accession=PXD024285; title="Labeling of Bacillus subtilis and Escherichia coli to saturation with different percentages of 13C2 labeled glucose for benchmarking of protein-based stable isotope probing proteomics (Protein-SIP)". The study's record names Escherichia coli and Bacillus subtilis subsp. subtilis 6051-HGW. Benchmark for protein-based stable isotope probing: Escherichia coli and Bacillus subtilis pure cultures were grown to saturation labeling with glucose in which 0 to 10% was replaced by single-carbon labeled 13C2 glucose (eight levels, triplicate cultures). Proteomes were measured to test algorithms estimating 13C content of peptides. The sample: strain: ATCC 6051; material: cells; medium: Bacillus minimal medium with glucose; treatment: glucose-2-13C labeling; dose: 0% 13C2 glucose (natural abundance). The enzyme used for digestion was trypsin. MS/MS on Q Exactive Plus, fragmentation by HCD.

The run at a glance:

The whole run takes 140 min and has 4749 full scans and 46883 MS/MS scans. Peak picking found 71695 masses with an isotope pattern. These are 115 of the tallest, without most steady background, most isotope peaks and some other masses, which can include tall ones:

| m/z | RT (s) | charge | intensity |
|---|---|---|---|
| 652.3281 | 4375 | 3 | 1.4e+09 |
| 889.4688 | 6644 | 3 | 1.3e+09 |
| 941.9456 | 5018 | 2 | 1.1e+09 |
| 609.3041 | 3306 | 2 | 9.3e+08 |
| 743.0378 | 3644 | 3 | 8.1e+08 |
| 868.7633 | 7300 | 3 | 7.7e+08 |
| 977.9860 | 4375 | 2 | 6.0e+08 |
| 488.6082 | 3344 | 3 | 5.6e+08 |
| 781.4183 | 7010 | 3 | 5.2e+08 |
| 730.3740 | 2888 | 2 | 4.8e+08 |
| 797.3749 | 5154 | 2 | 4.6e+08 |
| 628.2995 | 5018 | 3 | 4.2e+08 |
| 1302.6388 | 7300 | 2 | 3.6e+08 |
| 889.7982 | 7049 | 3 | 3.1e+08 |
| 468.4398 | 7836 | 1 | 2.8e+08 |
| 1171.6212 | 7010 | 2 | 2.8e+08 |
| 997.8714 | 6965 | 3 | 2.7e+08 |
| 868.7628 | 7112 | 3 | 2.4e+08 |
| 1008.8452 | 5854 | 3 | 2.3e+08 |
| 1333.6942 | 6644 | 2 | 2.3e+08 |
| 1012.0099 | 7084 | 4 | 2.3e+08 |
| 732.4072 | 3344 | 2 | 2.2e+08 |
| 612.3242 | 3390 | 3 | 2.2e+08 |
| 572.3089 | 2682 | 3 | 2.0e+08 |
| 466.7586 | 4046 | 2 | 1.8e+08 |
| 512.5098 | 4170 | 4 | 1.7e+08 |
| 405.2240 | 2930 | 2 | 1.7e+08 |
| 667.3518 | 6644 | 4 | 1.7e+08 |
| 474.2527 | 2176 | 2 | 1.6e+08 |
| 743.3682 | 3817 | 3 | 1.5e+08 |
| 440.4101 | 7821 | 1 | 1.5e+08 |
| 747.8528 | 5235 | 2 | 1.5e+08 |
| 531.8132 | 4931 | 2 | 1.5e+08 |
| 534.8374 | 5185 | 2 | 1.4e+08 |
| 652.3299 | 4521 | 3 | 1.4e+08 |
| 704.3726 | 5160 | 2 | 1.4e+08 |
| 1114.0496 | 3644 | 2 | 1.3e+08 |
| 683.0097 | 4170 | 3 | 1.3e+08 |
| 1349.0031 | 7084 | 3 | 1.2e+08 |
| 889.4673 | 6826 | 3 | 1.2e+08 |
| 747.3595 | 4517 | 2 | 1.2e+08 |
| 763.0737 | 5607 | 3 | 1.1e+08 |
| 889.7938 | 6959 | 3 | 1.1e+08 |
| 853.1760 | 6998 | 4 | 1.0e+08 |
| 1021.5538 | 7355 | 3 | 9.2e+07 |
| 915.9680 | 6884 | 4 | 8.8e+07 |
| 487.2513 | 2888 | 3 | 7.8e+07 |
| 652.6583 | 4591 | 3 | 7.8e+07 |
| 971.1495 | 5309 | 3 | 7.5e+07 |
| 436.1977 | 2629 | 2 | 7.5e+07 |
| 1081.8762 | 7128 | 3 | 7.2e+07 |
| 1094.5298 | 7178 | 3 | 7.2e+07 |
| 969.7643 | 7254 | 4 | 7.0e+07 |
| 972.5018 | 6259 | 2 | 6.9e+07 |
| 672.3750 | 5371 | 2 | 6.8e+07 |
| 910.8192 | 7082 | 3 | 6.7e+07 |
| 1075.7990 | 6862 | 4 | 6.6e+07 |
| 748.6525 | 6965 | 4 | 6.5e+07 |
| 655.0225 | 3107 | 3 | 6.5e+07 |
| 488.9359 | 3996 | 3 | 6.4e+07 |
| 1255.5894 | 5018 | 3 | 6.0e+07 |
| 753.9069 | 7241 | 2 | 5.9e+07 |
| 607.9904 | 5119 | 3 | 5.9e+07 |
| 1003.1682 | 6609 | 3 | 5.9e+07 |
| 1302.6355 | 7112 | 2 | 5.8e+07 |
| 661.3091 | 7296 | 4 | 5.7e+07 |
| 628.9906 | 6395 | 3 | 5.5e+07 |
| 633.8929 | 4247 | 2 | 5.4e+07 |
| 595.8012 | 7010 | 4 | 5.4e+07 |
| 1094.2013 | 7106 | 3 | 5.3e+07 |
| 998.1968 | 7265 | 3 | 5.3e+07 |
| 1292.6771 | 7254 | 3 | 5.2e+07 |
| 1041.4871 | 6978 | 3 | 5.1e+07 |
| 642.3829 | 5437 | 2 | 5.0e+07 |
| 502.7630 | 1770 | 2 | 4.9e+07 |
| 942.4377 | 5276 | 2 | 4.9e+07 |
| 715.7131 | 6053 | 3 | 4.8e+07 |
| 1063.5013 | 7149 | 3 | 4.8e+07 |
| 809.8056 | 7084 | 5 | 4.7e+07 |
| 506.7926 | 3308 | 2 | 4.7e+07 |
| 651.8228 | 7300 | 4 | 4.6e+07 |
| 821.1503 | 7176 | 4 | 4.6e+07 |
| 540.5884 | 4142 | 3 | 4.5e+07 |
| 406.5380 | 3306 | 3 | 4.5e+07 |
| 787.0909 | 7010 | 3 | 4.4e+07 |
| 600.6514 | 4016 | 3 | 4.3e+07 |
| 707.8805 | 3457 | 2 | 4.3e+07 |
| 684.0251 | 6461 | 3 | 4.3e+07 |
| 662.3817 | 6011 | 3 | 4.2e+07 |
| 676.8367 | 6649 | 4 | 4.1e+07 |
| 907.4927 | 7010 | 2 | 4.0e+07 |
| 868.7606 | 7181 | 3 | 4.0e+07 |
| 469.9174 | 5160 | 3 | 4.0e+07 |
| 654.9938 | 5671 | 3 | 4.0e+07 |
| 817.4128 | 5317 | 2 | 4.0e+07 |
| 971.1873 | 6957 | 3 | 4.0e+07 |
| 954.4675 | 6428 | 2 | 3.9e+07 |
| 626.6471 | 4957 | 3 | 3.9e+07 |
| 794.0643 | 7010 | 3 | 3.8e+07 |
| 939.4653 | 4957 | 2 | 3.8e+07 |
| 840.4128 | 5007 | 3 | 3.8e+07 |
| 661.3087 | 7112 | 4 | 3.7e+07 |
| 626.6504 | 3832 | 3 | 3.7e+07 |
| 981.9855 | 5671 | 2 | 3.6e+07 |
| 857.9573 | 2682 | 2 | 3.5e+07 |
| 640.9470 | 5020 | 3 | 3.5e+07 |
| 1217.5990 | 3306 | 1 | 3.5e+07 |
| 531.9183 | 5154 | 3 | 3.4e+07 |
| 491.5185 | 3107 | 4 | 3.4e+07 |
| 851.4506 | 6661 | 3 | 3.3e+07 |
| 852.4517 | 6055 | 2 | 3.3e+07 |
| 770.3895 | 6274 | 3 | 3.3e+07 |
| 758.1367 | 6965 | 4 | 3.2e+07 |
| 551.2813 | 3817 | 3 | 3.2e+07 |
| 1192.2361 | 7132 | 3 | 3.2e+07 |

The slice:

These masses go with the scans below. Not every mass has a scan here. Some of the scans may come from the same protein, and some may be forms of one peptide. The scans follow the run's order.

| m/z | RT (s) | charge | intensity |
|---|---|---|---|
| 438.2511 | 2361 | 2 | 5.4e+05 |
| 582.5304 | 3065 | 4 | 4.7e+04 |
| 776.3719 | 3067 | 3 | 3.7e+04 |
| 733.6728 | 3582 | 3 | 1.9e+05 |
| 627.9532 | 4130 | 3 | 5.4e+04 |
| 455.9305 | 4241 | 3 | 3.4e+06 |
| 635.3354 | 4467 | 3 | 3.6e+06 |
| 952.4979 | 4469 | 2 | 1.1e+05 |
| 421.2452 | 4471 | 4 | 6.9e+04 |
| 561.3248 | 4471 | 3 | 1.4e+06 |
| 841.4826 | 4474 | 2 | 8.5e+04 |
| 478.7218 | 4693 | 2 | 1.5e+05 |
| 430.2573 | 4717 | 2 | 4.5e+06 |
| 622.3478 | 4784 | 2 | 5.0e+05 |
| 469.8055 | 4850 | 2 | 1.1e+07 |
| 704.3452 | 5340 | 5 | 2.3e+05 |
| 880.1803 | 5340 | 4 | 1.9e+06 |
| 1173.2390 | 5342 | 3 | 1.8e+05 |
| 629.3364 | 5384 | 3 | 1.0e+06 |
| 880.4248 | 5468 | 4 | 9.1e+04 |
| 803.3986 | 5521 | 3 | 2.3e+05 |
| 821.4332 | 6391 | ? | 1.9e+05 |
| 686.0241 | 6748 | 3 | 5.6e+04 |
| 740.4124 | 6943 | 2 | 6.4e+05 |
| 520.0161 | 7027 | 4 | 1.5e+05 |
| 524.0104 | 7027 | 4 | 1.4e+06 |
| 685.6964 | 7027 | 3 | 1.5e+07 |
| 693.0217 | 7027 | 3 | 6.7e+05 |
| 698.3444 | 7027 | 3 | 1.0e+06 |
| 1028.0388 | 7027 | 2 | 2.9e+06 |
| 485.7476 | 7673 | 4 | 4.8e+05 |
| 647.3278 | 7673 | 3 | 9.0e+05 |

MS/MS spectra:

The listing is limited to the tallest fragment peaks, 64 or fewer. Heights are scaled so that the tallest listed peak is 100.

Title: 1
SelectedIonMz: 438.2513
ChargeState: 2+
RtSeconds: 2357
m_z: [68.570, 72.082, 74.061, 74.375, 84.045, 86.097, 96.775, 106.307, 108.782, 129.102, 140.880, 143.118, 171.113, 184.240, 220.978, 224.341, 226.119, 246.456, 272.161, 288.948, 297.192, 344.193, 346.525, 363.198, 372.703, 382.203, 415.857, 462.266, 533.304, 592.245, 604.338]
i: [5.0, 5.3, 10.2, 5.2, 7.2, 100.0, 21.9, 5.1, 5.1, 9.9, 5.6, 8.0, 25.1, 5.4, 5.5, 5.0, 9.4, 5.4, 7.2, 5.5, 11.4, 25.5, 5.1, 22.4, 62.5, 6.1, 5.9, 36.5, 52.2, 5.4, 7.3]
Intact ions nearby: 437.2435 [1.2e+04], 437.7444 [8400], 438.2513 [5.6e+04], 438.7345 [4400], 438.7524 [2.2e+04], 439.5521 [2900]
First choice: LGTAAVTSR
Assignment confidence: 0.99
From: Serine hydroxymethyltransferase (glyA, P39148)
Peak assignments: 72.08 [Imm-V] | 74.06 [Imm-T] | 86.10 [Imm-L/I] | 143.12 [a2] | 171.11 [b2] | 272.16 [b3] | 344.19 [y7-H2O++] | 363.20 [y3] | 372.70 [y8-H2O++] | 462.27 [y4] | 533.30 [y5] | 604.34 [y6]

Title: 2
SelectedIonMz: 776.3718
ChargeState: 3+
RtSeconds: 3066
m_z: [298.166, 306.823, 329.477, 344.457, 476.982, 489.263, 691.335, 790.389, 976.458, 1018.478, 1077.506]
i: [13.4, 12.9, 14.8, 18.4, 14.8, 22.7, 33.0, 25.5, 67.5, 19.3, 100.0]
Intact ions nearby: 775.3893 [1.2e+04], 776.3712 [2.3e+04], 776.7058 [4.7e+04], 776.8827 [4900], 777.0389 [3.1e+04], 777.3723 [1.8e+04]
First choice: KYKPNMTC[+57.0215]QVTGEVSDDNLK
Assignment confidence: 0.90
From: Transition state regulatory protein AbrB (abrB, P08874)
Peak assignments: 489.26 [y4] | 691.34 [y6] | 790.39 [y7] | 976.46 [y9] | 1018.48 [y18++] | 1077.51 [y10]

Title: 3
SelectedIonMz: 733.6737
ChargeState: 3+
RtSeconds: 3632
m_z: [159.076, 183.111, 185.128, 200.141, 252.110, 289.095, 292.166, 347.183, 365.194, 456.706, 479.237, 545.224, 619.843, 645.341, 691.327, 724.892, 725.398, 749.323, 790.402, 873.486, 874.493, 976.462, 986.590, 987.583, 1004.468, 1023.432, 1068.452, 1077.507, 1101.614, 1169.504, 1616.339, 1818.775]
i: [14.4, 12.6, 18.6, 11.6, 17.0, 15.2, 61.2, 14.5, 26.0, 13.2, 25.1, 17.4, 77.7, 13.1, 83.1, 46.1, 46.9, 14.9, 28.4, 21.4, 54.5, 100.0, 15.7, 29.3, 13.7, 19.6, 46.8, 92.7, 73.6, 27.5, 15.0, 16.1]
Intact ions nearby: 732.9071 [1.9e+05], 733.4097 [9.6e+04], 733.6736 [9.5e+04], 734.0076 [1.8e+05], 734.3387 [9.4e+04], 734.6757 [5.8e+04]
Relative to scan 2, this peptide measures about 128.09 Da lighter. The peaks in common include scan 2's y6, y7, y9 and y10.
First choice: YKPNMTC[+57.0215]QVTGEVSDDNLK
Assignment confidence: 0.90
From: Transition state regulatory protein AbrB (abrB, P08874)
Peak assignments: 292.17 [b2] | 691.33 [y6] | 790.40 [y7] | 976.46 [y9] | 1023.43 [b8] | 1077.51 [y10]

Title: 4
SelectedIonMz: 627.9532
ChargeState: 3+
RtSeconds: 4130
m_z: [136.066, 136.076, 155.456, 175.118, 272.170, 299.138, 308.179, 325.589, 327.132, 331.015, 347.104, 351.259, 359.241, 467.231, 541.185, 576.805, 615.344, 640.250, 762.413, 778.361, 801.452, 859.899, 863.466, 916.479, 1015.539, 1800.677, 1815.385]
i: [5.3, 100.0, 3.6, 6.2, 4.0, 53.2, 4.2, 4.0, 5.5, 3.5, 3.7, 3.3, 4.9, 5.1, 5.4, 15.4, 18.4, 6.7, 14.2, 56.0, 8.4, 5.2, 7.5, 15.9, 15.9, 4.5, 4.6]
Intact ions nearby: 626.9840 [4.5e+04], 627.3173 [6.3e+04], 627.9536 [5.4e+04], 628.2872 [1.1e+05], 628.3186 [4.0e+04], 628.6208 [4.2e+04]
First choice: YYGGC[+57.0215]EHVDVVEDIAR
Assignment confidence: 0.99
From: Serine hydroxymethyltransferase (glyA, P39148)
Peak assignments: 136.08 [Imm-Y] | 175.12 [y1] | 299.14 [a2] | 327.13 [b2] | 347.10 [internal-GC[+57.0215]E] | 359.24 [y3] | 576.81 [y10++] | 778.36 [y14++] | 801.45 [y7] | 859.90 [y15++] | 916.48 [y8] | 1015.54 [y9]

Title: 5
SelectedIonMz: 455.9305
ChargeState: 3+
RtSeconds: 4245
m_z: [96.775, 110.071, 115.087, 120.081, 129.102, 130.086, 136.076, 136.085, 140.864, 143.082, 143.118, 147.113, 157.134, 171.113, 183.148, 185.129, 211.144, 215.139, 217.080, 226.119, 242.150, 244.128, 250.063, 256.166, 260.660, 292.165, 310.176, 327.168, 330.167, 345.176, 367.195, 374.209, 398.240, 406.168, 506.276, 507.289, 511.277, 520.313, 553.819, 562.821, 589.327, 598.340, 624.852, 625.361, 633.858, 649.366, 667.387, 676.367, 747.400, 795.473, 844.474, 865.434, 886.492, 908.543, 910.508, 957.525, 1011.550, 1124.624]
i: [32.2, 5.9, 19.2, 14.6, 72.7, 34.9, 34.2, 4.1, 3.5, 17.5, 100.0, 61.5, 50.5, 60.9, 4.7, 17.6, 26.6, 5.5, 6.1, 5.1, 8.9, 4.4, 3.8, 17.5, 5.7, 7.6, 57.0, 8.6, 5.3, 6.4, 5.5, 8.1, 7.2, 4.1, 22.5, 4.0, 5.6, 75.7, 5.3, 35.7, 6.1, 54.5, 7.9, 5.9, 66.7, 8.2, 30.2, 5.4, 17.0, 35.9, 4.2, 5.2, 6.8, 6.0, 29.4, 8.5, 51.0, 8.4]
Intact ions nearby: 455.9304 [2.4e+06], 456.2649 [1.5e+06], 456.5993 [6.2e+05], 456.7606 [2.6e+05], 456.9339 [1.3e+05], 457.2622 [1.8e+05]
First choice: VAALTDKFPLYK
Assignment confidence: 0.99
From: Serine hydroxymethyltransferase (glyA, P39148)
Peak assignments: 115.09 [internal-AA-CO] | 120.08 [Imm-F] | 129.10 [y1-H2O] | 130.09 [y1-NH3] | 136.08 [Imm-Y] | 143.08 [internal-AA] | 143.12 [a2] | 147.11 [y1] | 157.13 [internal-AL-CO] | 171.11 [b2] | 183.15 [internal-PL-CO] | 185.13 [internal-AL] | 211.14 [internal-PL] | 215.14 [internal-LT] | 217.08 [internal-TD] | 242.15 [b3] | 244.13 [internal-DK] | 256.17 [internal-AAL] | 260.66 [y4++] | 292.17 [y2-H2O] | 310.18 [y2] | 327.17 [internal-TDK-H2O] | 330.17 [internal-LTD] | 345.18 [internal-TDK] | 374.21 [internal-PLY] | 398.24 [y6++] | 506.28 [y8++] | 520.31 [y4] | 553.82 [y9-H2O++] | 562.82 [y9++] | 598.34 [y10++] | 624.85 [y11-H2O++] | 633.86 [y11++] | 667.39 [y5] | 795.47 [y6] | 910.51 [y7] | 1011.55 [y8] | 1124.62 [y9]

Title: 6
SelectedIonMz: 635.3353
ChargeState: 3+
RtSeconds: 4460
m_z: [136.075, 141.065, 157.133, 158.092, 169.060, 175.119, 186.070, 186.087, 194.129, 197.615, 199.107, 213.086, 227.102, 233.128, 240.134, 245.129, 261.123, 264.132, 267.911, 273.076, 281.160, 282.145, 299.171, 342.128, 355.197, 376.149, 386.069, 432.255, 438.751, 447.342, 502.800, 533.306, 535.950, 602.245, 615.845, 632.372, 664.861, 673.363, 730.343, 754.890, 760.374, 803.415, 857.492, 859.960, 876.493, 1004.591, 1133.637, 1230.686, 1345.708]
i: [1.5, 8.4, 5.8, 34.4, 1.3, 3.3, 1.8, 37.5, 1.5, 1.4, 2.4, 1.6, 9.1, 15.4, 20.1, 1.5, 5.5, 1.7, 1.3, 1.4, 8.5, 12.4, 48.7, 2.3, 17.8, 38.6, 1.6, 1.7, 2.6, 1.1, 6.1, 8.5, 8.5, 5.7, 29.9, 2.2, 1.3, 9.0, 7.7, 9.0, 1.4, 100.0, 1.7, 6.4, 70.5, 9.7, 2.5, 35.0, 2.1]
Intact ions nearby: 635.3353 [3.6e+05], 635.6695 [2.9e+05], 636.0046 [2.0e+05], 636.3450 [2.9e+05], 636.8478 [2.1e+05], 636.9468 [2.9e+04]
First choice: NAIPYDPEKPFVTSGIR
Assignment confidence: 0.99
From: Serine hydroxymethyltransferase (glyA, P39148)
Peak assignments: 136.08 [Imm-Y] | 158.09 [a2] | 169.06 [b2-NH3] | 175.12 [y1] | 186.09 [b2] | 199.11 [internal-PE-CO] | 213.09 [internal-DP] | 227.10 [internal-PE] | 233.13 [internal-PY-CO] | 245.13 [internal-PF] | 261.12 [internal-PY] | 281.16 [b3-H2O] | 282.15 [b3-NH3] | 299.17 [b3] | 342.13 [internal-DPE] | 355.20 [internal-PEK] | 376.15 [internal-PYD] | 432.26 [y4] | 438.75 [y8++] | 502.80 [y9++] | 533.31 [y5] | 535.95 [y14+++] | 602.25 [internal-PYDPE] | 615.85 [y11++] | 632.37 [y6] | 673.36 [y12++] | 730.34 [internal-PYDPEK] | 754.89 [y13++] | 803.42 [y14++] | 859.96 [y15++] | 876.49 [y8] | 1004.59 [y9] | 1133.64 [y10] | 1230.69 [y11] | 1345.71 [y12]

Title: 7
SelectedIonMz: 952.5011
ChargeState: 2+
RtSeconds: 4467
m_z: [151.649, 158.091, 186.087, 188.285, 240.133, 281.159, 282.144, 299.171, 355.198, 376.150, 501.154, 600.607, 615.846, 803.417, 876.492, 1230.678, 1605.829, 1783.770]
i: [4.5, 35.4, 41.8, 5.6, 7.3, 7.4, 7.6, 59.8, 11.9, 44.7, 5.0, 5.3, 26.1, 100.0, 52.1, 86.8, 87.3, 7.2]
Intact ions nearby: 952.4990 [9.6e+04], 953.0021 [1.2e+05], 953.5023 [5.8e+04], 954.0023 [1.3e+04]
Same neutral mass as scan 6, at another charge and at about the same time. The peaks in common include that scan's b2, b3, y8, y11, y11++ and y14++.
First choice: NAIPYDPEKPFVTSGIR
Assignment confidence: 0.90
From: Serine hydroxymethyltransferase (glyA, P39148)
Peak assignments: 158.09 [a2] | 186.09 [b2] | 281.16 [b3-H2O] | 282.14 [b3-NH3] | 299.17 [b3] | 355.20 [internal-PEK] | 376.15 [internal-PYD] | 615.85 [y11++] | 803.42 [y14++] | 876.49 [y8] | 1230.68 [y11] | 1605.83 [y14]

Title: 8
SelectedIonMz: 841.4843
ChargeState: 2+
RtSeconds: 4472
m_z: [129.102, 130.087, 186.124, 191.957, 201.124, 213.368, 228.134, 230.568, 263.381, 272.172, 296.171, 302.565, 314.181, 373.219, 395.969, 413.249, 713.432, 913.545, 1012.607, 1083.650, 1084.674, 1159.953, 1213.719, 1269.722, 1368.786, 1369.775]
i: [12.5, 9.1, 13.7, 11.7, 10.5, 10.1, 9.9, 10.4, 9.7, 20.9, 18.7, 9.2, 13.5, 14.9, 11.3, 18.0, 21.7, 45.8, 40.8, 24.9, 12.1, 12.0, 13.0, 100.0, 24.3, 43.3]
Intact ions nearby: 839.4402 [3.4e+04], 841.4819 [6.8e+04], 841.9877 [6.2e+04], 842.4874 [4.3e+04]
First choice: GKQVGEAVSILNLTPR
Assignment confidence: 0.99
From: Large ribosomal subunit protein uL22 (rplV, P42060)
Peak assignments: 186.12 [b2] | 201.12 [internal-SI] | 228.13 [internal-QV] | 272.17 [y2] | 296.17 [b3-H2O] | 314.18 [b3] | 373.22 [y3] | 413.25 [b4] | 713.43 [y6] | 913.55 [y8] | 1012.61 [y9] | 1083.65 [y10] | 1269.72 [y12] | 1368.79 [y13]

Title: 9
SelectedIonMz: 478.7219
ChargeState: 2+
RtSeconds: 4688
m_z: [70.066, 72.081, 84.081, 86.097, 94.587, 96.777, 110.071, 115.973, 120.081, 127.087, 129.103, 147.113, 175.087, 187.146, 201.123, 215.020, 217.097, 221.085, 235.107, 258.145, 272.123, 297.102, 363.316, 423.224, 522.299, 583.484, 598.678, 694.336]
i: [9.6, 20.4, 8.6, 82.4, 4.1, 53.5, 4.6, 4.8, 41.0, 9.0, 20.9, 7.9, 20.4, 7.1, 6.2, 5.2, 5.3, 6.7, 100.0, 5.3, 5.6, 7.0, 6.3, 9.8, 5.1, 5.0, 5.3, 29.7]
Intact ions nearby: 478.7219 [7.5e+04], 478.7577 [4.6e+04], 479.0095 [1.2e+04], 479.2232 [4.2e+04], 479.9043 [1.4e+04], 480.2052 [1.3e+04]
First choice: DFGDVFEK
Assignment confidence: 0.80
Other contenders: none of these 0.20
From: Uncharacterized protein YvbH (yvbH, O32245), if the peptide is right
Peak assignments: 72.08 [Imm-V] | 84.08 [Imm-K-NH3] | 120.08 [Imm-F] | 129.10 [y1-H2O] | 147.11 [y1] | 235.11 [a2] | 258.15 [y2-H2O] | 272.12 [internal-GDV] | 423.22 [y3] | 522.30 [y4] | 694.34 [y6]

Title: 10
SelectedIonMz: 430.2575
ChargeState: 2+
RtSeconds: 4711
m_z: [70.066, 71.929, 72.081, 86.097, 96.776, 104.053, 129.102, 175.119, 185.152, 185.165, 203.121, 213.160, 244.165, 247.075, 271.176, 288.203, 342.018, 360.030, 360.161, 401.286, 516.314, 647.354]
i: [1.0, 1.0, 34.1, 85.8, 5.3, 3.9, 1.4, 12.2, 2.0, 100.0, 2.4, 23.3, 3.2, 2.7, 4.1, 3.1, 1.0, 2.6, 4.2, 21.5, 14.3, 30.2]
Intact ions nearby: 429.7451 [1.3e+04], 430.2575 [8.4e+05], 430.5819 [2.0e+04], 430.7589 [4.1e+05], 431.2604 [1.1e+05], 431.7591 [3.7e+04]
First choice: LVMDLIR
Assignment confidence: 0.99
From: Large ribosomal subunit protein uL22 (rplV, P42060)
Peak assignments: 72.08 [Imm-V] | 86.10 [Imm-L/I] | 104.05 [Imm-M] | 175.12 [y1] | 185.17 [a2] | 213.16 [b2] | 247.08 [internal-MD] | 271.18 [y2-NH3] | 288.20 [y2] | 360.16 [internal-MDL] | 401.29 [y3] | 516.31 [y4] | 647.35 [y5]

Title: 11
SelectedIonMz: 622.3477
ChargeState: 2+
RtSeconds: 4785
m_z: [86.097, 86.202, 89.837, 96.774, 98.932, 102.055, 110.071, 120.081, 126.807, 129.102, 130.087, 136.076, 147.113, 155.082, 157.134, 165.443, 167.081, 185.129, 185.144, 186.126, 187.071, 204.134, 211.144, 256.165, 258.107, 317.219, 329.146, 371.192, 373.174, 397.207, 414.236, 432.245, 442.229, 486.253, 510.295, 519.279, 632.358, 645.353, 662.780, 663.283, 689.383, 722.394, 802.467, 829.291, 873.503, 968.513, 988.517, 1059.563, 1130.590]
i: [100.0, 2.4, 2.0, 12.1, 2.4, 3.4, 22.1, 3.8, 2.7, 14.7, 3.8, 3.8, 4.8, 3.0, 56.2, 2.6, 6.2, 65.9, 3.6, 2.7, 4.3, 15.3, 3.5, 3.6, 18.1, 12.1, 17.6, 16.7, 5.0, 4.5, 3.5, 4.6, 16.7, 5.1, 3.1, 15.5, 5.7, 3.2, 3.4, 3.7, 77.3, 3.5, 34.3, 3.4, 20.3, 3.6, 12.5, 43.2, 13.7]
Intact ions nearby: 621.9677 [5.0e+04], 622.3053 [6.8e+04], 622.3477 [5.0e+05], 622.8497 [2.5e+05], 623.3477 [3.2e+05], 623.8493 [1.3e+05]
First choice: IAADALGLSDIGK
Assignment confidence: 0.99
From: Uncharacterized protein YvbH (yvbH, O32245)
Peak assignments: 86.10 [Imm-L/I] | 129.10 [y1-H2O] | 130.09 [y1-NH3] | 147.11 [y1] | 157.13 [a2] | 185.13 [b2] | 187.07 [internal-AD] | 204.13 [y2] | 256.17 [b3] | 258.11 [internal-AAD] | 317.22 [y3] | 329.15 [internal-AADA] | 371.19 [b4] | 373.17 [internal-GLSD] | 414.24 [y4-H2O] | 432.25 [y4] | 442.23 [b5] | 486.25 [y10-NH3++] | 519.28 [y5] | 632.36 [y6] | 689.38 [y7] | 802.47 [y8] | 873.50 [y9] | 1059.56 [y11]

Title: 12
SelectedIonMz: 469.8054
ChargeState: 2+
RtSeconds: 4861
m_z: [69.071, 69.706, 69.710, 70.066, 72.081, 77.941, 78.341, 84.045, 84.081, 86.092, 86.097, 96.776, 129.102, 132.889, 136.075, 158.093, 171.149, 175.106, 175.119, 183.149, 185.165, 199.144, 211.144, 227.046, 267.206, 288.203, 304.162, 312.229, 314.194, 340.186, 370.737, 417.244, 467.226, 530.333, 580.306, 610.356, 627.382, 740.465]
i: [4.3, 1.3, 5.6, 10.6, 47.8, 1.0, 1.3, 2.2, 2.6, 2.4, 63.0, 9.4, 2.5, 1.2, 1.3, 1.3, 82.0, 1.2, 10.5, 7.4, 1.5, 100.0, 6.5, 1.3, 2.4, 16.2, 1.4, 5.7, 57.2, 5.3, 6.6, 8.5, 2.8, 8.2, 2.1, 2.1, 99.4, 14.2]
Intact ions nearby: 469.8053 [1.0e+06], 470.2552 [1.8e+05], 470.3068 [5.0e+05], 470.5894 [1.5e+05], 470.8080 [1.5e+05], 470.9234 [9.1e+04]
First choice: VVIPIELR
Assignment confidence: 0.99
From: Transition state regulatory protein AbrB (abrB, P08874)
Peak assignments: 70.07 [Imm-P] | 72.08 [Imm-V] | 84.05 [Imm-E-H2O] | 86.10 [Imm-L/I] | 158.09 [y1-NH3] | 171.15 [a2] | 175.12 [y1] | 183.15 [internal-IP-CO] | 199.14 [b2] | 211.14 [internal-IP] | 288.20 [y2] | 312.23 [b3] | 314.19 [y5++] | 340.19 [internal-PIE] | 370.74 [y6++] | 417.24 [y3] | 530.33 [y4] | 610.36 [y5-NH3] | 627.38 [y5] | 740.47 [y6]

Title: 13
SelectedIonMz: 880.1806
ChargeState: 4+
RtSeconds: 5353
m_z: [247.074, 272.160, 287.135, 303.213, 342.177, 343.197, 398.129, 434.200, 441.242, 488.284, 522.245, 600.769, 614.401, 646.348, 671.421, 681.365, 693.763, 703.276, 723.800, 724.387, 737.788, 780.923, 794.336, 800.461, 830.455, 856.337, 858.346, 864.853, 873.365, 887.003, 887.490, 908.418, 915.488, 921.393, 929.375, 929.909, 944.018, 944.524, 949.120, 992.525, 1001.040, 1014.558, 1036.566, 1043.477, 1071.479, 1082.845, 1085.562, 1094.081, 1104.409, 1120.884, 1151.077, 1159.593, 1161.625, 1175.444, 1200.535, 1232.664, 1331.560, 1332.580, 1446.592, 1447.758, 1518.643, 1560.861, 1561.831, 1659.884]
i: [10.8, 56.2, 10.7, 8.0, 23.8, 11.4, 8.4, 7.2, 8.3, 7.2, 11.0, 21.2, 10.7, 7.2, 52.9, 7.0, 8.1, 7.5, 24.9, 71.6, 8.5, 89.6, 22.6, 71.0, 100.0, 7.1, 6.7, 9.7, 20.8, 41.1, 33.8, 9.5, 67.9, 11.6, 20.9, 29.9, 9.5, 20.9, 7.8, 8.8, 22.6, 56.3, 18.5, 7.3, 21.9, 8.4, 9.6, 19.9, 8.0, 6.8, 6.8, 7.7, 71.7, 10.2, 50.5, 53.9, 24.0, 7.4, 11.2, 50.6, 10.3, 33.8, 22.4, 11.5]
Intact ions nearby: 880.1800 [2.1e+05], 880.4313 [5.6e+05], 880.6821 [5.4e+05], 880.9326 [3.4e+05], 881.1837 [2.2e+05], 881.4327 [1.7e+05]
First choice: SAIANAEHNYEMDANNLVISQAFVDEGPTLKR
Assignment confidence: 0.99
From: Large ribosomal subunit protein uL22 (rplV, P42060)
Peak assignments: 247.07 [internal-MD] | 272.16 [b3] | 287.14 [internal-SQA] | 303.21 [y2] | 342.18 [internal-NNL] | 343.20 [b4] | 434.20 [internal-SQAF] | 600.77 [b11++] | 614.40 [y5] | 671.42 [y6] | 723.80 [b13++] | 724.39 [y13++] | 780.92 [y14++] | 800.46 [y7] | 830.46 [y15++] | 864.85 [b16-NH3++] | 873.37 [b16++] | 887.00 [y16++] | 908.42 [b9] | 915.49 [y8] | 921.39 [b17-NH3++] | 929.91 [b17++] | 944.02 [y17++] | 944.52 [y17++ 13C] | 992.53 [y18-NH3++] | 1001.04 [y18++] | 1014.56 [y9] | 1036.57 [y19++] | 1071.48 [b10] | 1082.85 [y29+++] | 1085.56 [y20-NH3++] | 1094.08 [y20++] | 1151.08 [y21-NH3++] | 1159.59 [y21++] | 1161.63 [y10] | 1200.54 [b11] | 1232.66 [y11] | 1331.56 [b12] | 1446.59 [b13] | 1447.76 [y13] | 1560.86 [y14] | 1659.88 [y15]

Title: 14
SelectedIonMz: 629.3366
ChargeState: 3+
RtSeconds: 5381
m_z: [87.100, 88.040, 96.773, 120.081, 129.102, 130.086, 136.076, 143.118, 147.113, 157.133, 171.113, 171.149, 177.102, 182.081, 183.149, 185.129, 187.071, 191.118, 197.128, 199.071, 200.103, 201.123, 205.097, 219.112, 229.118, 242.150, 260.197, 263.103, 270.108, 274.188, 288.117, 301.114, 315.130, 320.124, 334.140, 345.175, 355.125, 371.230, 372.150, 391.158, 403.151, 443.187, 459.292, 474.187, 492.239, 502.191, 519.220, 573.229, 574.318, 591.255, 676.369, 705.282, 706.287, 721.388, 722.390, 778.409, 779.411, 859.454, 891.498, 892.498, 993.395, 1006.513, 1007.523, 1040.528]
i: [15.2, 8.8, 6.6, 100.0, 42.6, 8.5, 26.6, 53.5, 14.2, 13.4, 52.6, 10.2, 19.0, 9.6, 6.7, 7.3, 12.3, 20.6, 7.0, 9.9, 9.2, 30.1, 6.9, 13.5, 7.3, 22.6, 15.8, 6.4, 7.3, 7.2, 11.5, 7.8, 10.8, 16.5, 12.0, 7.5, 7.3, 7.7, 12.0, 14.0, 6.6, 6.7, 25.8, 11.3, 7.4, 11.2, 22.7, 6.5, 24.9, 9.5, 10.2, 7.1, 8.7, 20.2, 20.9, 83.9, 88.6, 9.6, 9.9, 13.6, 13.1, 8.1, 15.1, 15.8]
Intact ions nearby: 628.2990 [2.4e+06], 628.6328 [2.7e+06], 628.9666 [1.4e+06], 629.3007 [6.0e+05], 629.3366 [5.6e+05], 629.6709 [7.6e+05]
Compared with scan 5, the neutral mass is about 520.22 Da heavier. The peaks in common include scan 5's b2 and b3. Shifted by that mass: scan 5's y4 to 1040.53 (y8 here).
First choice: VAALTDKFPLYKELDY
Assignment confidence: 0.90
From: Serine hydroxymethyltransferase (glyA, P39148)
Peak assignments: 88.04 [Imm-D] | 120.08 [Imm-F] | 136.08 [Imm-Y] | 143.12 [a2] | 171.11 [b2] | 182.08 [y1] | 242.15 [b3] | 345.18 [internal-TDK] | 371.23 [internal-KEL] | 1040.53 [y8]
Another precursor seems to contribute: FADNAADTADIGFDAQLK/3 at m/z 628.30, with 147.11 [y1] | 219.11 [b2] | 260.20 [y2] | 334.14 [b3] | 459.29 [y4] | 519.22 [b5] | 574.32 [y5] | 705.28 [b7] | 721.39 [y6] | 778.41 [y7] | 891.50 [y8]

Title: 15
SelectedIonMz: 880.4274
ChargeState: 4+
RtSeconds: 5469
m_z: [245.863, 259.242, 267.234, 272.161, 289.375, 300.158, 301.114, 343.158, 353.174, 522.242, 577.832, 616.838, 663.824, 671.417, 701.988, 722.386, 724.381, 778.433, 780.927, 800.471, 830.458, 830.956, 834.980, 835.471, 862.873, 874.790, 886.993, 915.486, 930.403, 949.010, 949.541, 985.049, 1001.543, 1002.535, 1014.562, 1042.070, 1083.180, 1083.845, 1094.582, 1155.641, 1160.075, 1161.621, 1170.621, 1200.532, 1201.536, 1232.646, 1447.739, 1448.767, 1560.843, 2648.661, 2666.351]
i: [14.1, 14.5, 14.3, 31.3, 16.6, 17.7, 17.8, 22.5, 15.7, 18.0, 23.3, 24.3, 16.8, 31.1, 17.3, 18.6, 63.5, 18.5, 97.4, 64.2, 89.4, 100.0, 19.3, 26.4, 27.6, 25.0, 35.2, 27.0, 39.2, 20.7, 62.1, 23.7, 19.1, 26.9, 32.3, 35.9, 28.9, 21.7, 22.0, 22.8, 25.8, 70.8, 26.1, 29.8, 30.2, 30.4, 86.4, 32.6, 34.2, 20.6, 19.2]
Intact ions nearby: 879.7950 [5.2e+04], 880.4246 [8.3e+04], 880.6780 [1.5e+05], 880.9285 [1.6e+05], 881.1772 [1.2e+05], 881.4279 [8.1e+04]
First choice: SAIANAEHNYEMDANN[+0.9840]LVISQAFVDEGPTLKR
Assignment confidence: 0.45
Other contenders: SAIANAEHNYEMDAN[+0.9840]NLVISQAFVDEGPTLKR 0.40
From: Large ribosomal subunit protein uL22 (rplV, P42060)
Peak assignments for the first candidate: 272.16 [b3] | 301.11 [internal-DAN] | 616.84 [y11++] | 671.42 [y6] | 724.38 [y13++] | 780.93 [y14++] | 800.47 [y7] | 830.46 [y15++] | 830.96 [y15++ 13C] | 886.99 [y16++] | 915.49 [y8] | 930.40 [b17++] | 1001.54 [y18++] | 1014.56 [y9] | 1083.18 [y29+++] | 1094.58 [y20++] | 1160.08 [y21++] | 1161.62 [y10] | 1200.53 [b11] | 1201.54 [b11 13C] | 1232.65 [y11] | 1447.74 [y13] | 1560.84 [y14]

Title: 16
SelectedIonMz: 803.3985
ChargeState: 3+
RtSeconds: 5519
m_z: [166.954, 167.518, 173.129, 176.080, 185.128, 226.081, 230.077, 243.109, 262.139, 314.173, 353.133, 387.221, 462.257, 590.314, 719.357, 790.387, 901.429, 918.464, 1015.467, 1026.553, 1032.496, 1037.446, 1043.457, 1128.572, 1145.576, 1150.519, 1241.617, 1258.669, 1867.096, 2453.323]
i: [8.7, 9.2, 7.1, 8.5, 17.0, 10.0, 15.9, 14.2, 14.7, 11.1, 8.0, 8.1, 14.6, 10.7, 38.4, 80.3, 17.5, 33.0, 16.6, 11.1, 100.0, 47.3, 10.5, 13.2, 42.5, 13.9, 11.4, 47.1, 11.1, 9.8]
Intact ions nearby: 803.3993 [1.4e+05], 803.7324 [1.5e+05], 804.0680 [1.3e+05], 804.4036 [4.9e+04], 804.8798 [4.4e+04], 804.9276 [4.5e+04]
First choice: IAETTYENDILINQAEQSLDK
Assignment confidence: 0.99
From: Uncharacterized protein YvbH (yvbH, O32245)
Peak assignments: 185.13 [b2] | 230.08 [internal-ND] | 243.11 [internal-NQ] | 262.14 [y2] | 314.17 [b3] | 462.26 [y4] | 590.31 [y5] | 719.36 [y6] | 790.39 [y7] | 901.43 [y8-NH3] | 918.46 [y8] | 1015.47 [y9-NH3] | 1032.50 [y9] | 1037.45 [b9] | 1128.57 [y10-NH3] | 1145.58 [y10] | 1150.52 [b10] | 1241.62 [y11-NH3] | 1258.67 [y11]

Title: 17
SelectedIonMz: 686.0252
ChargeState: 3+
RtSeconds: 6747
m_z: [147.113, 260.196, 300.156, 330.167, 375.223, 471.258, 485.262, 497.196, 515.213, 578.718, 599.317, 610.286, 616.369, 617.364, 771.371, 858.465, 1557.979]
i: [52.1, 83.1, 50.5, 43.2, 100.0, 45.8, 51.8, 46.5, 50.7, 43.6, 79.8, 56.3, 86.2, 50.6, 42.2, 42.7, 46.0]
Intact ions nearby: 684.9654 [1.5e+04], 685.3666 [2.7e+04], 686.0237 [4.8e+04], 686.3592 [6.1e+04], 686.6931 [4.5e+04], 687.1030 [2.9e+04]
First choice: EGAEQIISEIQNQLQN[+0.9840]LK
Assignment confidence: 0.90
From: Transition state regulatory protein AbrB (abrB, P08874)
Peak assignments: 147.11 [y1] | 260.20 [y2] | 330.17 [internal-ISE] | 375.22 [y3] | 497.20 [b5-H2O] | 515.21 [b5] | 610.29 [b6-H2O] | 616.37 [y5] | 858.47 [y7]

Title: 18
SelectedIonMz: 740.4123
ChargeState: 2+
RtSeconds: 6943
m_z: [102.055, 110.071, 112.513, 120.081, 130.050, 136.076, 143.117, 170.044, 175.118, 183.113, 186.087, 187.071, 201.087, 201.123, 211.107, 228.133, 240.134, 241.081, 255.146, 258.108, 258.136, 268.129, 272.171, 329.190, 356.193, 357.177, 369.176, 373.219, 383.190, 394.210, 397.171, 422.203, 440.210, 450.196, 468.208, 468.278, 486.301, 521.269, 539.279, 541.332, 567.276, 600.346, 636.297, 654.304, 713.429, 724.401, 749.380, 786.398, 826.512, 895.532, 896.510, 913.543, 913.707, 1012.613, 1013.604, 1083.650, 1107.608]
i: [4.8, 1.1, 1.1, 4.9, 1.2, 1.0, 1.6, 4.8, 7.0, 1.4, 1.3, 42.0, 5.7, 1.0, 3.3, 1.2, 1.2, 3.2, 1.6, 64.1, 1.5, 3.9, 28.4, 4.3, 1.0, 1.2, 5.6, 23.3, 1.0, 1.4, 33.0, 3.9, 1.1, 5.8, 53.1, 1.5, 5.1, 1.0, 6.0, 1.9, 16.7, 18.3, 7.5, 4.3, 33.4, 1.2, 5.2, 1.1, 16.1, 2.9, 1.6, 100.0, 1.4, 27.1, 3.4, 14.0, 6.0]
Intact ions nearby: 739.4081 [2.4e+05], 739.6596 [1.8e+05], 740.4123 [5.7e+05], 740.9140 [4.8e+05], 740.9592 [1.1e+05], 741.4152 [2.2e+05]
Compared with scan 8, this peptide measures about 202.14 Da lighter. Shared peaks include scan 8's y2, y3, y6, y8, y9 and y10. Moved by the same mass: scan 8's b4 to 211.11 (b2 here).
First choice: [-17.0265]-QVGEAVSILNLTPR
Assignment confidence: 0.99
From: Large ribosomal subunit protein uL22 (rplV, P42060)
Peak assignments: 102.06 [Imm-E] | 175.12 [y1] | 183.11 [a2] | 187.07 [internal-GE] | 201.09 [internal-EA] | 201.12 [internal-SI] | 211.11 [b2] | 228.13 [internal-LN] | 240.13 [a3] | 255.15 [y2-NH3] | 258.11 [internal-GEA] | 268.13 [b3] | 272.17 [y2] | 356.19 [y3-NH3] | 357.18 [internal-VGEA] | 369.18 [a4] | 373.22 [y3] | 397.17 [b4] | 440.21 [a5] | 450.20 [b5-H2O] | 468.21 [b5] | 486.30 [y4] | 539.28 [a6] | 567.28 [b6] | 600.35 [y5] | 636.30 [b7-H2O] | 654.30 [b7] | 713.43 [y6] | 749.38 [b8-H2O] | 826.51 [y7] | 895.53 [y8-H2O] | 896.51 [y8-NH3] | 913.54 [y8] | 1012.61 [y9] | 1083.65 [y10] | 1107.61 [b11]

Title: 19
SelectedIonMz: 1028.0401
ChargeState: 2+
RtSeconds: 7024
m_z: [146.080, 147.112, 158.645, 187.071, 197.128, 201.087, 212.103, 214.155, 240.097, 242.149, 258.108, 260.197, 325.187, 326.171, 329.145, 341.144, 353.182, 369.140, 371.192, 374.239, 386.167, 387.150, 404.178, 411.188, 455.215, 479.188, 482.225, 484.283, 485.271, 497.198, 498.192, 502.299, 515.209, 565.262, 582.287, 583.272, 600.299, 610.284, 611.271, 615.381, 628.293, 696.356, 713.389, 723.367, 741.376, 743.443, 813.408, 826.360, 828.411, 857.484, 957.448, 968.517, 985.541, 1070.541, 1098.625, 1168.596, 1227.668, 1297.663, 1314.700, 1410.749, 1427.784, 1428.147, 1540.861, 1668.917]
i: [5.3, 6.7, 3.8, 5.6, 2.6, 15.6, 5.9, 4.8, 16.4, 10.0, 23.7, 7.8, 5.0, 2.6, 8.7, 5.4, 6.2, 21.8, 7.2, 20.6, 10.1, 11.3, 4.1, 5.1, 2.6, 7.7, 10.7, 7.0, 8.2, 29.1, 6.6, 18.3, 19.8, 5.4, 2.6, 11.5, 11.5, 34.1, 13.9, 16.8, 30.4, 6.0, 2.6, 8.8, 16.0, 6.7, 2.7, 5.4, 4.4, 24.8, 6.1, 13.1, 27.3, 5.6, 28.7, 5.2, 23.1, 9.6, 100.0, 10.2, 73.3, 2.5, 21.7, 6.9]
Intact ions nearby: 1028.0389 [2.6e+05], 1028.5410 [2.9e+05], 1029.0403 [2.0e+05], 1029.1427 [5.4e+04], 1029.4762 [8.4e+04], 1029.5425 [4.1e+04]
Relative to scan 17, the neutral mass is about 0.99 Da lighter. The peaks in common include that scan's b5, y1 and y2. Shifted by that mass: that scan's y3 to 374.24, y5 to 615.38, y7 to 857.48.
First choice: EGAEQIISEIQNQLQNLK
Assignment confidence: 0.99
From: Transition state regulatory protein AbrB (abrB, P08874)
Peak assignments: 147.11 [y1] | 187.07 [b2] | 201.09 [internal-AE] | 214.16 [internal-QI-CO] | 240.10 [b3-H2O] | 242.15 [internal-QI] | 258.11 [b3] | 260.20 [y2] | 329.15 [internal-AEQ] | 353.18 [internal-EQI-H2O] | 369.14 [b4-H2O] | 371.19 [internal-EQI] | 374.24 [y3] | 386.17 [internal-GAEQ] | 387.15 [b4] | 485.27 [y4-NH3] | 497.20 [b5-H2O] | 502.30 [y4] | 515.21 [b5] | 600.30 [a6] | 610.28 [b6-H2O] | 611.27 [b6-NH3] | 615.38 [y5] | 628.29 [b6] | 723.37 [b7-H2O] | 741.38 [b7] | 743.44 [y6] | 828.41 [b8] | 857.48 [y7] | 957.45 [b9] | 968.52 [y8-NH3] | 985.54 [y8] | 1070.54 [b10] | 1098.63 [y9] | 1227.67 [y10] | 1297.66 [y11-NH3] | 1314.70 [y11] | 1410.75 [y12-NH3] | 1427.78 [y12] | 1540.86 [y13] | 1668.92 [y14]

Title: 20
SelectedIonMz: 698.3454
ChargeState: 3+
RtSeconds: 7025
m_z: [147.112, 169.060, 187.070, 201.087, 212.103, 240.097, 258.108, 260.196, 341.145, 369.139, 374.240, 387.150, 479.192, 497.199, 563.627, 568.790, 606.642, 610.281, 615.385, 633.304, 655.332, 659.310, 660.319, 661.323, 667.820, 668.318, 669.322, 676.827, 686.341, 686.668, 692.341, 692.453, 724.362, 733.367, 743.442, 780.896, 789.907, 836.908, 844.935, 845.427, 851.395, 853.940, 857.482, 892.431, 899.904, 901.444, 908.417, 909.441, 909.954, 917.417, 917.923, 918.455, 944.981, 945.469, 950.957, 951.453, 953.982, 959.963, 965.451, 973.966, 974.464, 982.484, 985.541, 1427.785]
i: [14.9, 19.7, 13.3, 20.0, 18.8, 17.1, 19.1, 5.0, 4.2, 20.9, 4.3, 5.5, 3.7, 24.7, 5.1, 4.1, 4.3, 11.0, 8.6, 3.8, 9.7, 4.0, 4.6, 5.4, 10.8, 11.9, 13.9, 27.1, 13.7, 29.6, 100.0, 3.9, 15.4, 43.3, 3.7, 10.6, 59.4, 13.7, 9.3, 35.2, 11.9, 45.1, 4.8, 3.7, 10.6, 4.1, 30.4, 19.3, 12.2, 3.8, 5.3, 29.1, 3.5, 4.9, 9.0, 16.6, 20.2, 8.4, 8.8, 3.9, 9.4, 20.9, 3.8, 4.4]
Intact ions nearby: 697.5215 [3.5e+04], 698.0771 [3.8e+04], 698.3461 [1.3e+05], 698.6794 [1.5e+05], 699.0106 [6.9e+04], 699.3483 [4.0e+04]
Relative to scan 19, the neutral mass is about 37.95 Da heavier. The peaks in common include that scan's b4, y1, y2, y3, y5, y6, y7 and y8.
First choice: EGAEQIISEIQNQLQNLK with a calcium ion in place of two protons (+37.947 Da); the site is not settled
Assignment confidence: 0.90
From: Transition state regulatory protein AbrB (abrB, P08874)
Peak assignments: 147.11 [y1] | 169.06 [b2-H2O] | 187.07 [b2] | 201.09 [internal-AE] | 240.10 [b3-H2O] | 258.11 [b3] | 260.20 [y2] | 369.14 [b4-H2O] | 374.24 [y3] | 387.15 [b4] | 497.20 [b5-H2O] | 610.28 [b6-H2O] | 615.39 [y5] | 633.30 [y10++] | 655.33 [y17+++] | 667.82 [y11-H2O++] | 668.32 [y11-NH3++] | 676.83 [y11++] | 692.34 [parent-H2O+++] | 733.37 [y12++] | 743.44 [y6] | 780.90 [y13-H2O++] | 789.91 [y13++] | 844.94 [y14-H2O++] | 845.43 [y14-NH3++] | 853.94 [y14++] | 857.48 [y7] | 909.95 [y15-NH3++] | 918.46 [y15++] | 944.98 [y16-H2O++] | 945.47 [y16-NH3++] | 953.98 [y16++] | 973.97 [y17-NH3++] | 982.48 [y17++] | 985.54 [y8]

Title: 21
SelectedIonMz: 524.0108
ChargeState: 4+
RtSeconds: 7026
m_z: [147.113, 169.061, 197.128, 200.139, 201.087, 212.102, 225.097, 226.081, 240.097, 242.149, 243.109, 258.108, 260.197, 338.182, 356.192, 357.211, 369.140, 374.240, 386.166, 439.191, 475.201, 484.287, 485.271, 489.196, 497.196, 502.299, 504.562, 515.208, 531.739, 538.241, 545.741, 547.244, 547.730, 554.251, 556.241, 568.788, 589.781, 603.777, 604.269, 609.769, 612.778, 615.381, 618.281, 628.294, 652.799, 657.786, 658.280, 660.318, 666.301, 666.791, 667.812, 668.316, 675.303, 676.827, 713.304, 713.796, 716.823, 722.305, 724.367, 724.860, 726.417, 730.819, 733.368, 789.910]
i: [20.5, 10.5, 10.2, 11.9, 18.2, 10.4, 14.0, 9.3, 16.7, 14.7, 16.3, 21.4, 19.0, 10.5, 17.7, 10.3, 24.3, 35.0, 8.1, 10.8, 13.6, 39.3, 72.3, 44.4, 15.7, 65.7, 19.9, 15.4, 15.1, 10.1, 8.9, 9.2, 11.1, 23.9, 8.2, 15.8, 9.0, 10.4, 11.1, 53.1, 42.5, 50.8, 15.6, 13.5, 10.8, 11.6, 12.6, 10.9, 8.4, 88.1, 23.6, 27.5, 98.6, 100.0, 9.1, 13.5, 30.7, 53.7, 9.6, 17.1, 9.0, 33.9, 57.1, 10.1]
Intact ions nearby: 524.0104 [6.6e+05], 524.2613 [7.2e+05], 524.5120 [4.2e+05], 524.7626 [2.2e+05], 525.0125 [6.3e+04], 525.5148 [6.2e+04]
Same neutral mass as scan 20, at another charge and at about the same time. The peaks in common include that scan's b3, y1, y2, y3, y5, y11++, y12++ and y13++.
First choice: EGAEQIISEIQNQLQNLK plus a calcium ion in place of two protons (+37.947 Da), site not determined
Assignment confidence: 0.90
From: Transition state regulatory protein AbrB (abrB, P08874)
Peak assignments: 147.11 [y1] | 169.06 [b2-H2O] | 201.09 [internal-AE] | 240.10 [b3-H2O] | 242.15 [internal-QI] | 243.11 [internal-QN] | 258.11 [b3] | 260.20 [y2] | 356.19 [internal-IQN] | 357.21 [y3-NH3] | 369.14 [b4-H2O] | 374.24 [y3] | 386.17 [internal-GAEQ] | 484.29 [y4-H2O] | 485.27 [y4-NH3] | 497.20 [b5-H2O] | 502.30 [y4] | 515.21 [b5] | 615.38 [y5] | 628.29 [b6] | 668.32 [y11-NH3++] | 676.83 [y11++] | 724.37 [y12-H2O++] | 724.86 [y12-NH3++] | 726.42 [y6-NH3] | 733.37 [y12++] | 789.91 [y13++]

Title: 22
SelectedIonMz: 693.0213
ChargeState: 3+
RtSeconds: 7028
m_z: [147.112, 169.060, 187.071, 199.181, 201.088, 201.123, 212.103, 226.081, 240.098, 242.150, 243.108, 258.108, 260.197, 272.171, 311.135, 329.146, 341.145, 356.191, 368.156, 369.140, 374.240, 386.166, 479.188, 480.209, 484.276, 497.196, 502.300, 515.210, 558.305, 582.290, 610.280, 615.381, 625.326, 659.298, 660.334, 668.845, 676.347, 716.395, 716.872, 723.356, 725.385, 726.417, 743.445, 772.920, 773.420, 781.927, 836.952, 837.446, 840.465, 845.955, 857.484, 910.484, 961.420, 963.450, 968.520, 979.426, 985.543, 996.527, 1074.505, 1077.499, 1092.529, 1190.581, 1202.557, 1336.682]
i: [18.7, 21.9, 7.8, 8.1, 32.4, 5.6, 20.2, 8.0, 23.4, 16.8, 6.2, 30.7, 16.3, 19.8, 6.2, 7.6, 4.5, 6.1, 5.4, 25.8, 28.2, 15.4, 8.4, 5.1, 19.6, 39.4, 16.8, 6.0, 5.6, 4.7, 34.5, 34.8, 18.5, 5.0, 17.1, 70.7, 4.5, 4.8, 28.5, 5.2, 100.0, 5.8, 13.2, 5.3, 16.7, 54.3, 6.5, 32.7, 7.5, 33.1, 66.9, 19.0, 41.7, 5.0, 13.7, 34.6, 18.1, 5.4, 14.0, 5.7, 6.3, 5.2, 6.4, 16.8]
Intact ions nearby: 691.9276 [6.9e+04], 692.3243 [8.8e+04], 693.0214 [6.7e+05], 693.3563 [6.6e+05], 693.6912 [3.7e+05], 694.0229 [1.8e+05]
Compared with scan 19, the neutral mass is about 21.98 Da heavier. The peaks in common include that scan's y1, y2, y3, y4, y5, y6, y7 and y8. Moved by the same mass: that scan's b9 to 979.43, b10 to 1092.53, y11 to 1336.68.
First choice: EGAEQIISEIQNQLQNLK, carrying a sodium ion in place of a proton (+21.982 Da) at an undetermined site
Assignment confidence: 0.90
From: Transition state regulatory protein AbrB (abrB, P08874)
Peak assignments: 147.11 [y1] | 169.06 [b2-H2O] | 187.07 [b2] | 201.09 [internal-AE] | 201.12 [internal-IS] | 240.10 [b3-H2O] | 242.15 [internal-QI] | 243.11 [internal-QN] | 258.11 [b3] | 260.20 [y2] | 311.14 [internal-AEQ-H2O] | 329.15 [internal-AEQ] | 356.19 [internal-IQN] | 369.14 [b4-H2O] | 374.24 [y3] | 386.17 [internal-GAEQ] | 480.21 [internal-SE[+21.9819]IQ] | 484.28 [internal-EQII] | 497.20 [b5-H2O] | 502.30 [y4] | 515.21 [b5] | 610.28 [b6-H2O] | 615.38 [y5] | 625.33 [y10++] | 660.33 [y11-NH3++] | 668.85 [y11++] | 716.87 [y12-NH3++] | 723.36 [b7-H2O] | 725.39 [y12++] | 726.42 [y6-NH3] | 743.45 [y6] | 772.92 [y13-H2O++] | 773.42 [y13-NH3++] | 781.93 [y13++] | 836.95 [y14-H2O++] | 837.45 [y14-NH3++] | 840.47 [y7-NH3] | 845.96 [y14++] | 857.48 [y7] | 910.48 [y15++] | 961.42 [b9-H2O] | 968.52 [y8-NH3] | 979.43 [b9] | 985.54 [y8] | 1074.51 [b10-H2O] | 1092.53 [b10] | 1202.56 [b11-H2O] | 1336.68 [y11]

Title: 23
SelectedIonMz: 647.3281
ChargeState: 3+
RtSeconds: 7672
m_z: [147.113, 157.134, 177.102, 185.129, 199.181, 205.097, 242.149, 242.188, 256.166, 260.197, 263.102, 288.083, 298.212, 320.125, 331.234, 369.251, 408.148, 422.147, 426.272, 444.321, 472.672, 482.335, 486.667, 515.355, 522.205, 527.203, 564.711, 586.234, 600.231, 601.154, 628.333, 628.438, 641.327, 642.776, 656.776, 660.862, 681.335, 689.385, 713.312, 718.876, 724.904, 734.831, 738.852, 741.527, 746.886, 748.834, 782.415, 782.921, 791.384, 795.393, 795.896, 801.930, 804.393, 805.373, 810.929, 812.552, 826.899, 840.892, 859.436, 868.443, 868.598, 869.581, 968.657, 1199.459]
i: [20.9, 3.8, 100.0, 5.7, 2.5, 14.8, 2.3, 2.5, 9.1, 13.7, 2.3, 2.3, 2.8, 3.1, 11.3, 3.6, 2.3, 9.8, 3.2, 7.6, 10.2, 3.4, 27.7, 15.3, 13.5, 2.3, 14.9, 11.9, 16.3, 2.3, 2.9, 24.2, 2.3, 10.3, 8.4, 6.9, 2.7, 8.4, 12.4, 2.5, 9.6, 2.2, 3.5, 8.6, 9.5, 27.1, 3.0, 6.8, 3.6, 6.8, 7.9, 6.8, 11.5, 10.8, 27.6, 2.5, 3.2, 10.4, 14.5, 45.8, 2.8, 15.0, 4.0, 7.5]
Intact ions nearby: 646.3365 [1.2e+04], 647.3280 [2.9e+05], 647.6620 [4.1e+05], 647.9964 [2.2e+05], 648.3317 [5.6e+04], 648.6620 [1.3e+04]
First choice: GFDGDALEEVGAIIALALK, carrying a calcium ion in place of two protons (+37.947 Da) at an undetermined site
Assignment confidence: 0.90
From: Serine hydroxymethyltransferase (glyA, P39148)
Peak assignments: 147.11 [y1] | 157.13 [internal-AL-CO] | 177.10 [a2] | 185.13 [internal-AL] | 205.10 [b2] | 242.15 [internal-GAI] | 242.19 [y2-H2O] | 256.17 [internal-ALA] | 260.20 [y2] | 263.10 [internal-FD] | 288.08 [internal-DGD] | 298.21 [internal-AII] | 320.13 [b3] | 331.23 [y3] | 369.25 [internal-AIIA] | 444.32 [y4] | 515.36 [y5] | 628.44 [y6] | 641.33 [parent-H2O+++] | 689.39 [y13++] | 724.90 [y14++] | 741.53 [y7] | 782.42 [y15++] | 801.93 [y16-H2O++] | 810.93 [y16++] | 812.55 [y8] | 859.44 [y17-H2O++] | 868.44 [y17++] | 869.58 [y9] | 968.66 [y10] | 1199.46 [b12]

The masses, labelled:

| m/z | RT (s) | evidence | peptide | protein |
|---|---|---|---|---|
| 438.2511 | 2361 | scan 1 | LGTAAVTSR | glyA |
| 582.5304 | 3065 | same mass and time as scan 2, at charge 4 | KYKPNMTC[+57.0215]QVTGEVSDDNLK | abrB |
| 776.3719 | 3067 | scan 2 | KYKPNMTC[+57.0215]QVTGEVSDDNLK | abrB |
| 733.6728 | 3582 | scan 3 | YKPNMTC[+57.0215]QVTGEVSDDNLK | abrB |
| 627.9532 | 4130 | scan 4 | YYGGC[+57.0215]EHVDVVEDIAR | glyA |
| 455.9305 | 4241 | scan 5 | VAALTDKFPLYK | glyA |
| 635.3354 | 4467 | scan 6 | NAIPYDPEKPFVTSGIR | glyA |
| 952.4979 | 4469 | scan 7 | NAIPYDPEKPFVTSGIR | glyA |
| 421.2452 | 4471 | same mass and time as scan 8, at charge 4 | GKQVGEAVSILNLTPR | rplV |
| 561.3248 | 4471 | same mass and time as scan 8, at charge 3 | GKQVGEAVSILNLTPR | rplV |
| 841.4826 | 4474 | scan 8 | GKQVGEAVSILNLTPR | rplV |
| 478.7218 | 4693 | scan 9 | DFGDVFEK (uncertain) | yvbH, if the peptide is right |
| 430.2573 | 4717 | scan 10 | LVMDLIR | rplV |
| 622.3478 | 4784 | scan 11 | IAADALGLSDIGK | yvbH |
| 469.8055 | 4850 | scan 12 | VVIPIELR | abrB |
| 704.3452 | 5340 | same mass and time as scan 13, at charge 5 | SAIANAEHNYEMDANNLVISQAFVDEGPTLKR | rplV |
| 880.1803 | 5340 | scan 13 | SAIANAEHNYEMDANNLVISQAFVDEGPTLKR | rplV |
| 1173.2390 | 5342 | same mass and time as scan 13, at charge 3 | SAIANAEHNYEMDANNLVISQAFVDEGPTLKR | rplV |
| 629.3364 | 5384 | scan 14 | VAALTDKFPLYKELDY | glyA |
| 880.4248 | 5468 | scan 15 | SAIANAEHNYEMDANN[+0.9840]LVISQAFVDEGPTLKR (site uncertain) | rplV |
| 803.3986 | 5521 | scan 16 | IAETTYENDILINQAEQSLDK | yvbH |
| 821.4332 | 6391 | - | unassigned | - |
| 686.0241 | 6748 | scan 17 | EGAEQIISEIQNQLQN[+0.9840]LK | abrB |
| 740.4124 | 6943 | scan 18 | [-17.0265]-QVGEAVSILNLTPR | rplV |
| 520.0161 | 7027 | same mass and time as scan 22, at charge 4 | EGAEQIISEIQNQLQNLK plus a sodium ion in place of a proton (+21.982 Da), site not determined | abrB |
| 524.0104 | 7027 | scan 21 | EGAEQIISEIQNQLQNLK with a calcium ion in place of two protons (+37.947 Da) (unlocalised) | abrB |
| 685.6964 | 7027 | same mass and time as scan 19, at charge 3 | EGAEQIISEIQNQLQNLK | abrB |
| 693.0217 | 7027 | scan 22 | EGAEQIISEIQNQLQNLK with a sodium ion in place of a proton (+21.982 Da) (unlocalised) | abrB |
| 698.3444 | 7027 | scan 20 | EGAEQIISEIQNQLQNLK and a calcium ion in place of two protons (+37.947 Da), position not fixed by the fragments | abrB |
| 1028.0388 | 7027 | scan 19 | EGAEQIISEIQNQLQNLK | abrB |
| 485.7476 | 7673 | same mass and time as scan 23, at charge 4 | GFDGDALEEVGAIIALALK + a calcium ion in place of two protons (+37.947 Da) (site open) | glyA |
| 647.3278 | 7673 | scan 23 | GFDGDALEEVGAIIALALK with a calcium ion in place of two protons (+37.947 Da); the site is not settled | glyA |

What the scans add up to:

- Scans 1, 4, 5, 6, 7, 14 and 23: 6 peptides of Serine hydroxymethyltransferase (glyA, P39148). These scans cover residues 60-75, 341-385 and 400-415 of its 415 residues.
- Scans 2, 3, 12, 17, 19, 20, 21 and 22: 4 peptides of Transition state regulatory protein AbrB (abrB, P08874). These scans cover residues 18-25, 49-68 and 79-96 of its 96 residues.
- Scans 8, 10, 13, 15 and 18: 4 peptides of Large ribosomal subunit protein uL22 (rplV, P42060). These scans cover residues 19-41 and 53-84 of its 113 residues.
- Scans 11 and 16: 2 peptides of Uncharacterized protein YvbH (yvbH, O32245). These scans cover residues 5-17 and 132-152 of its 204 residues. Scan 9 may belong here too.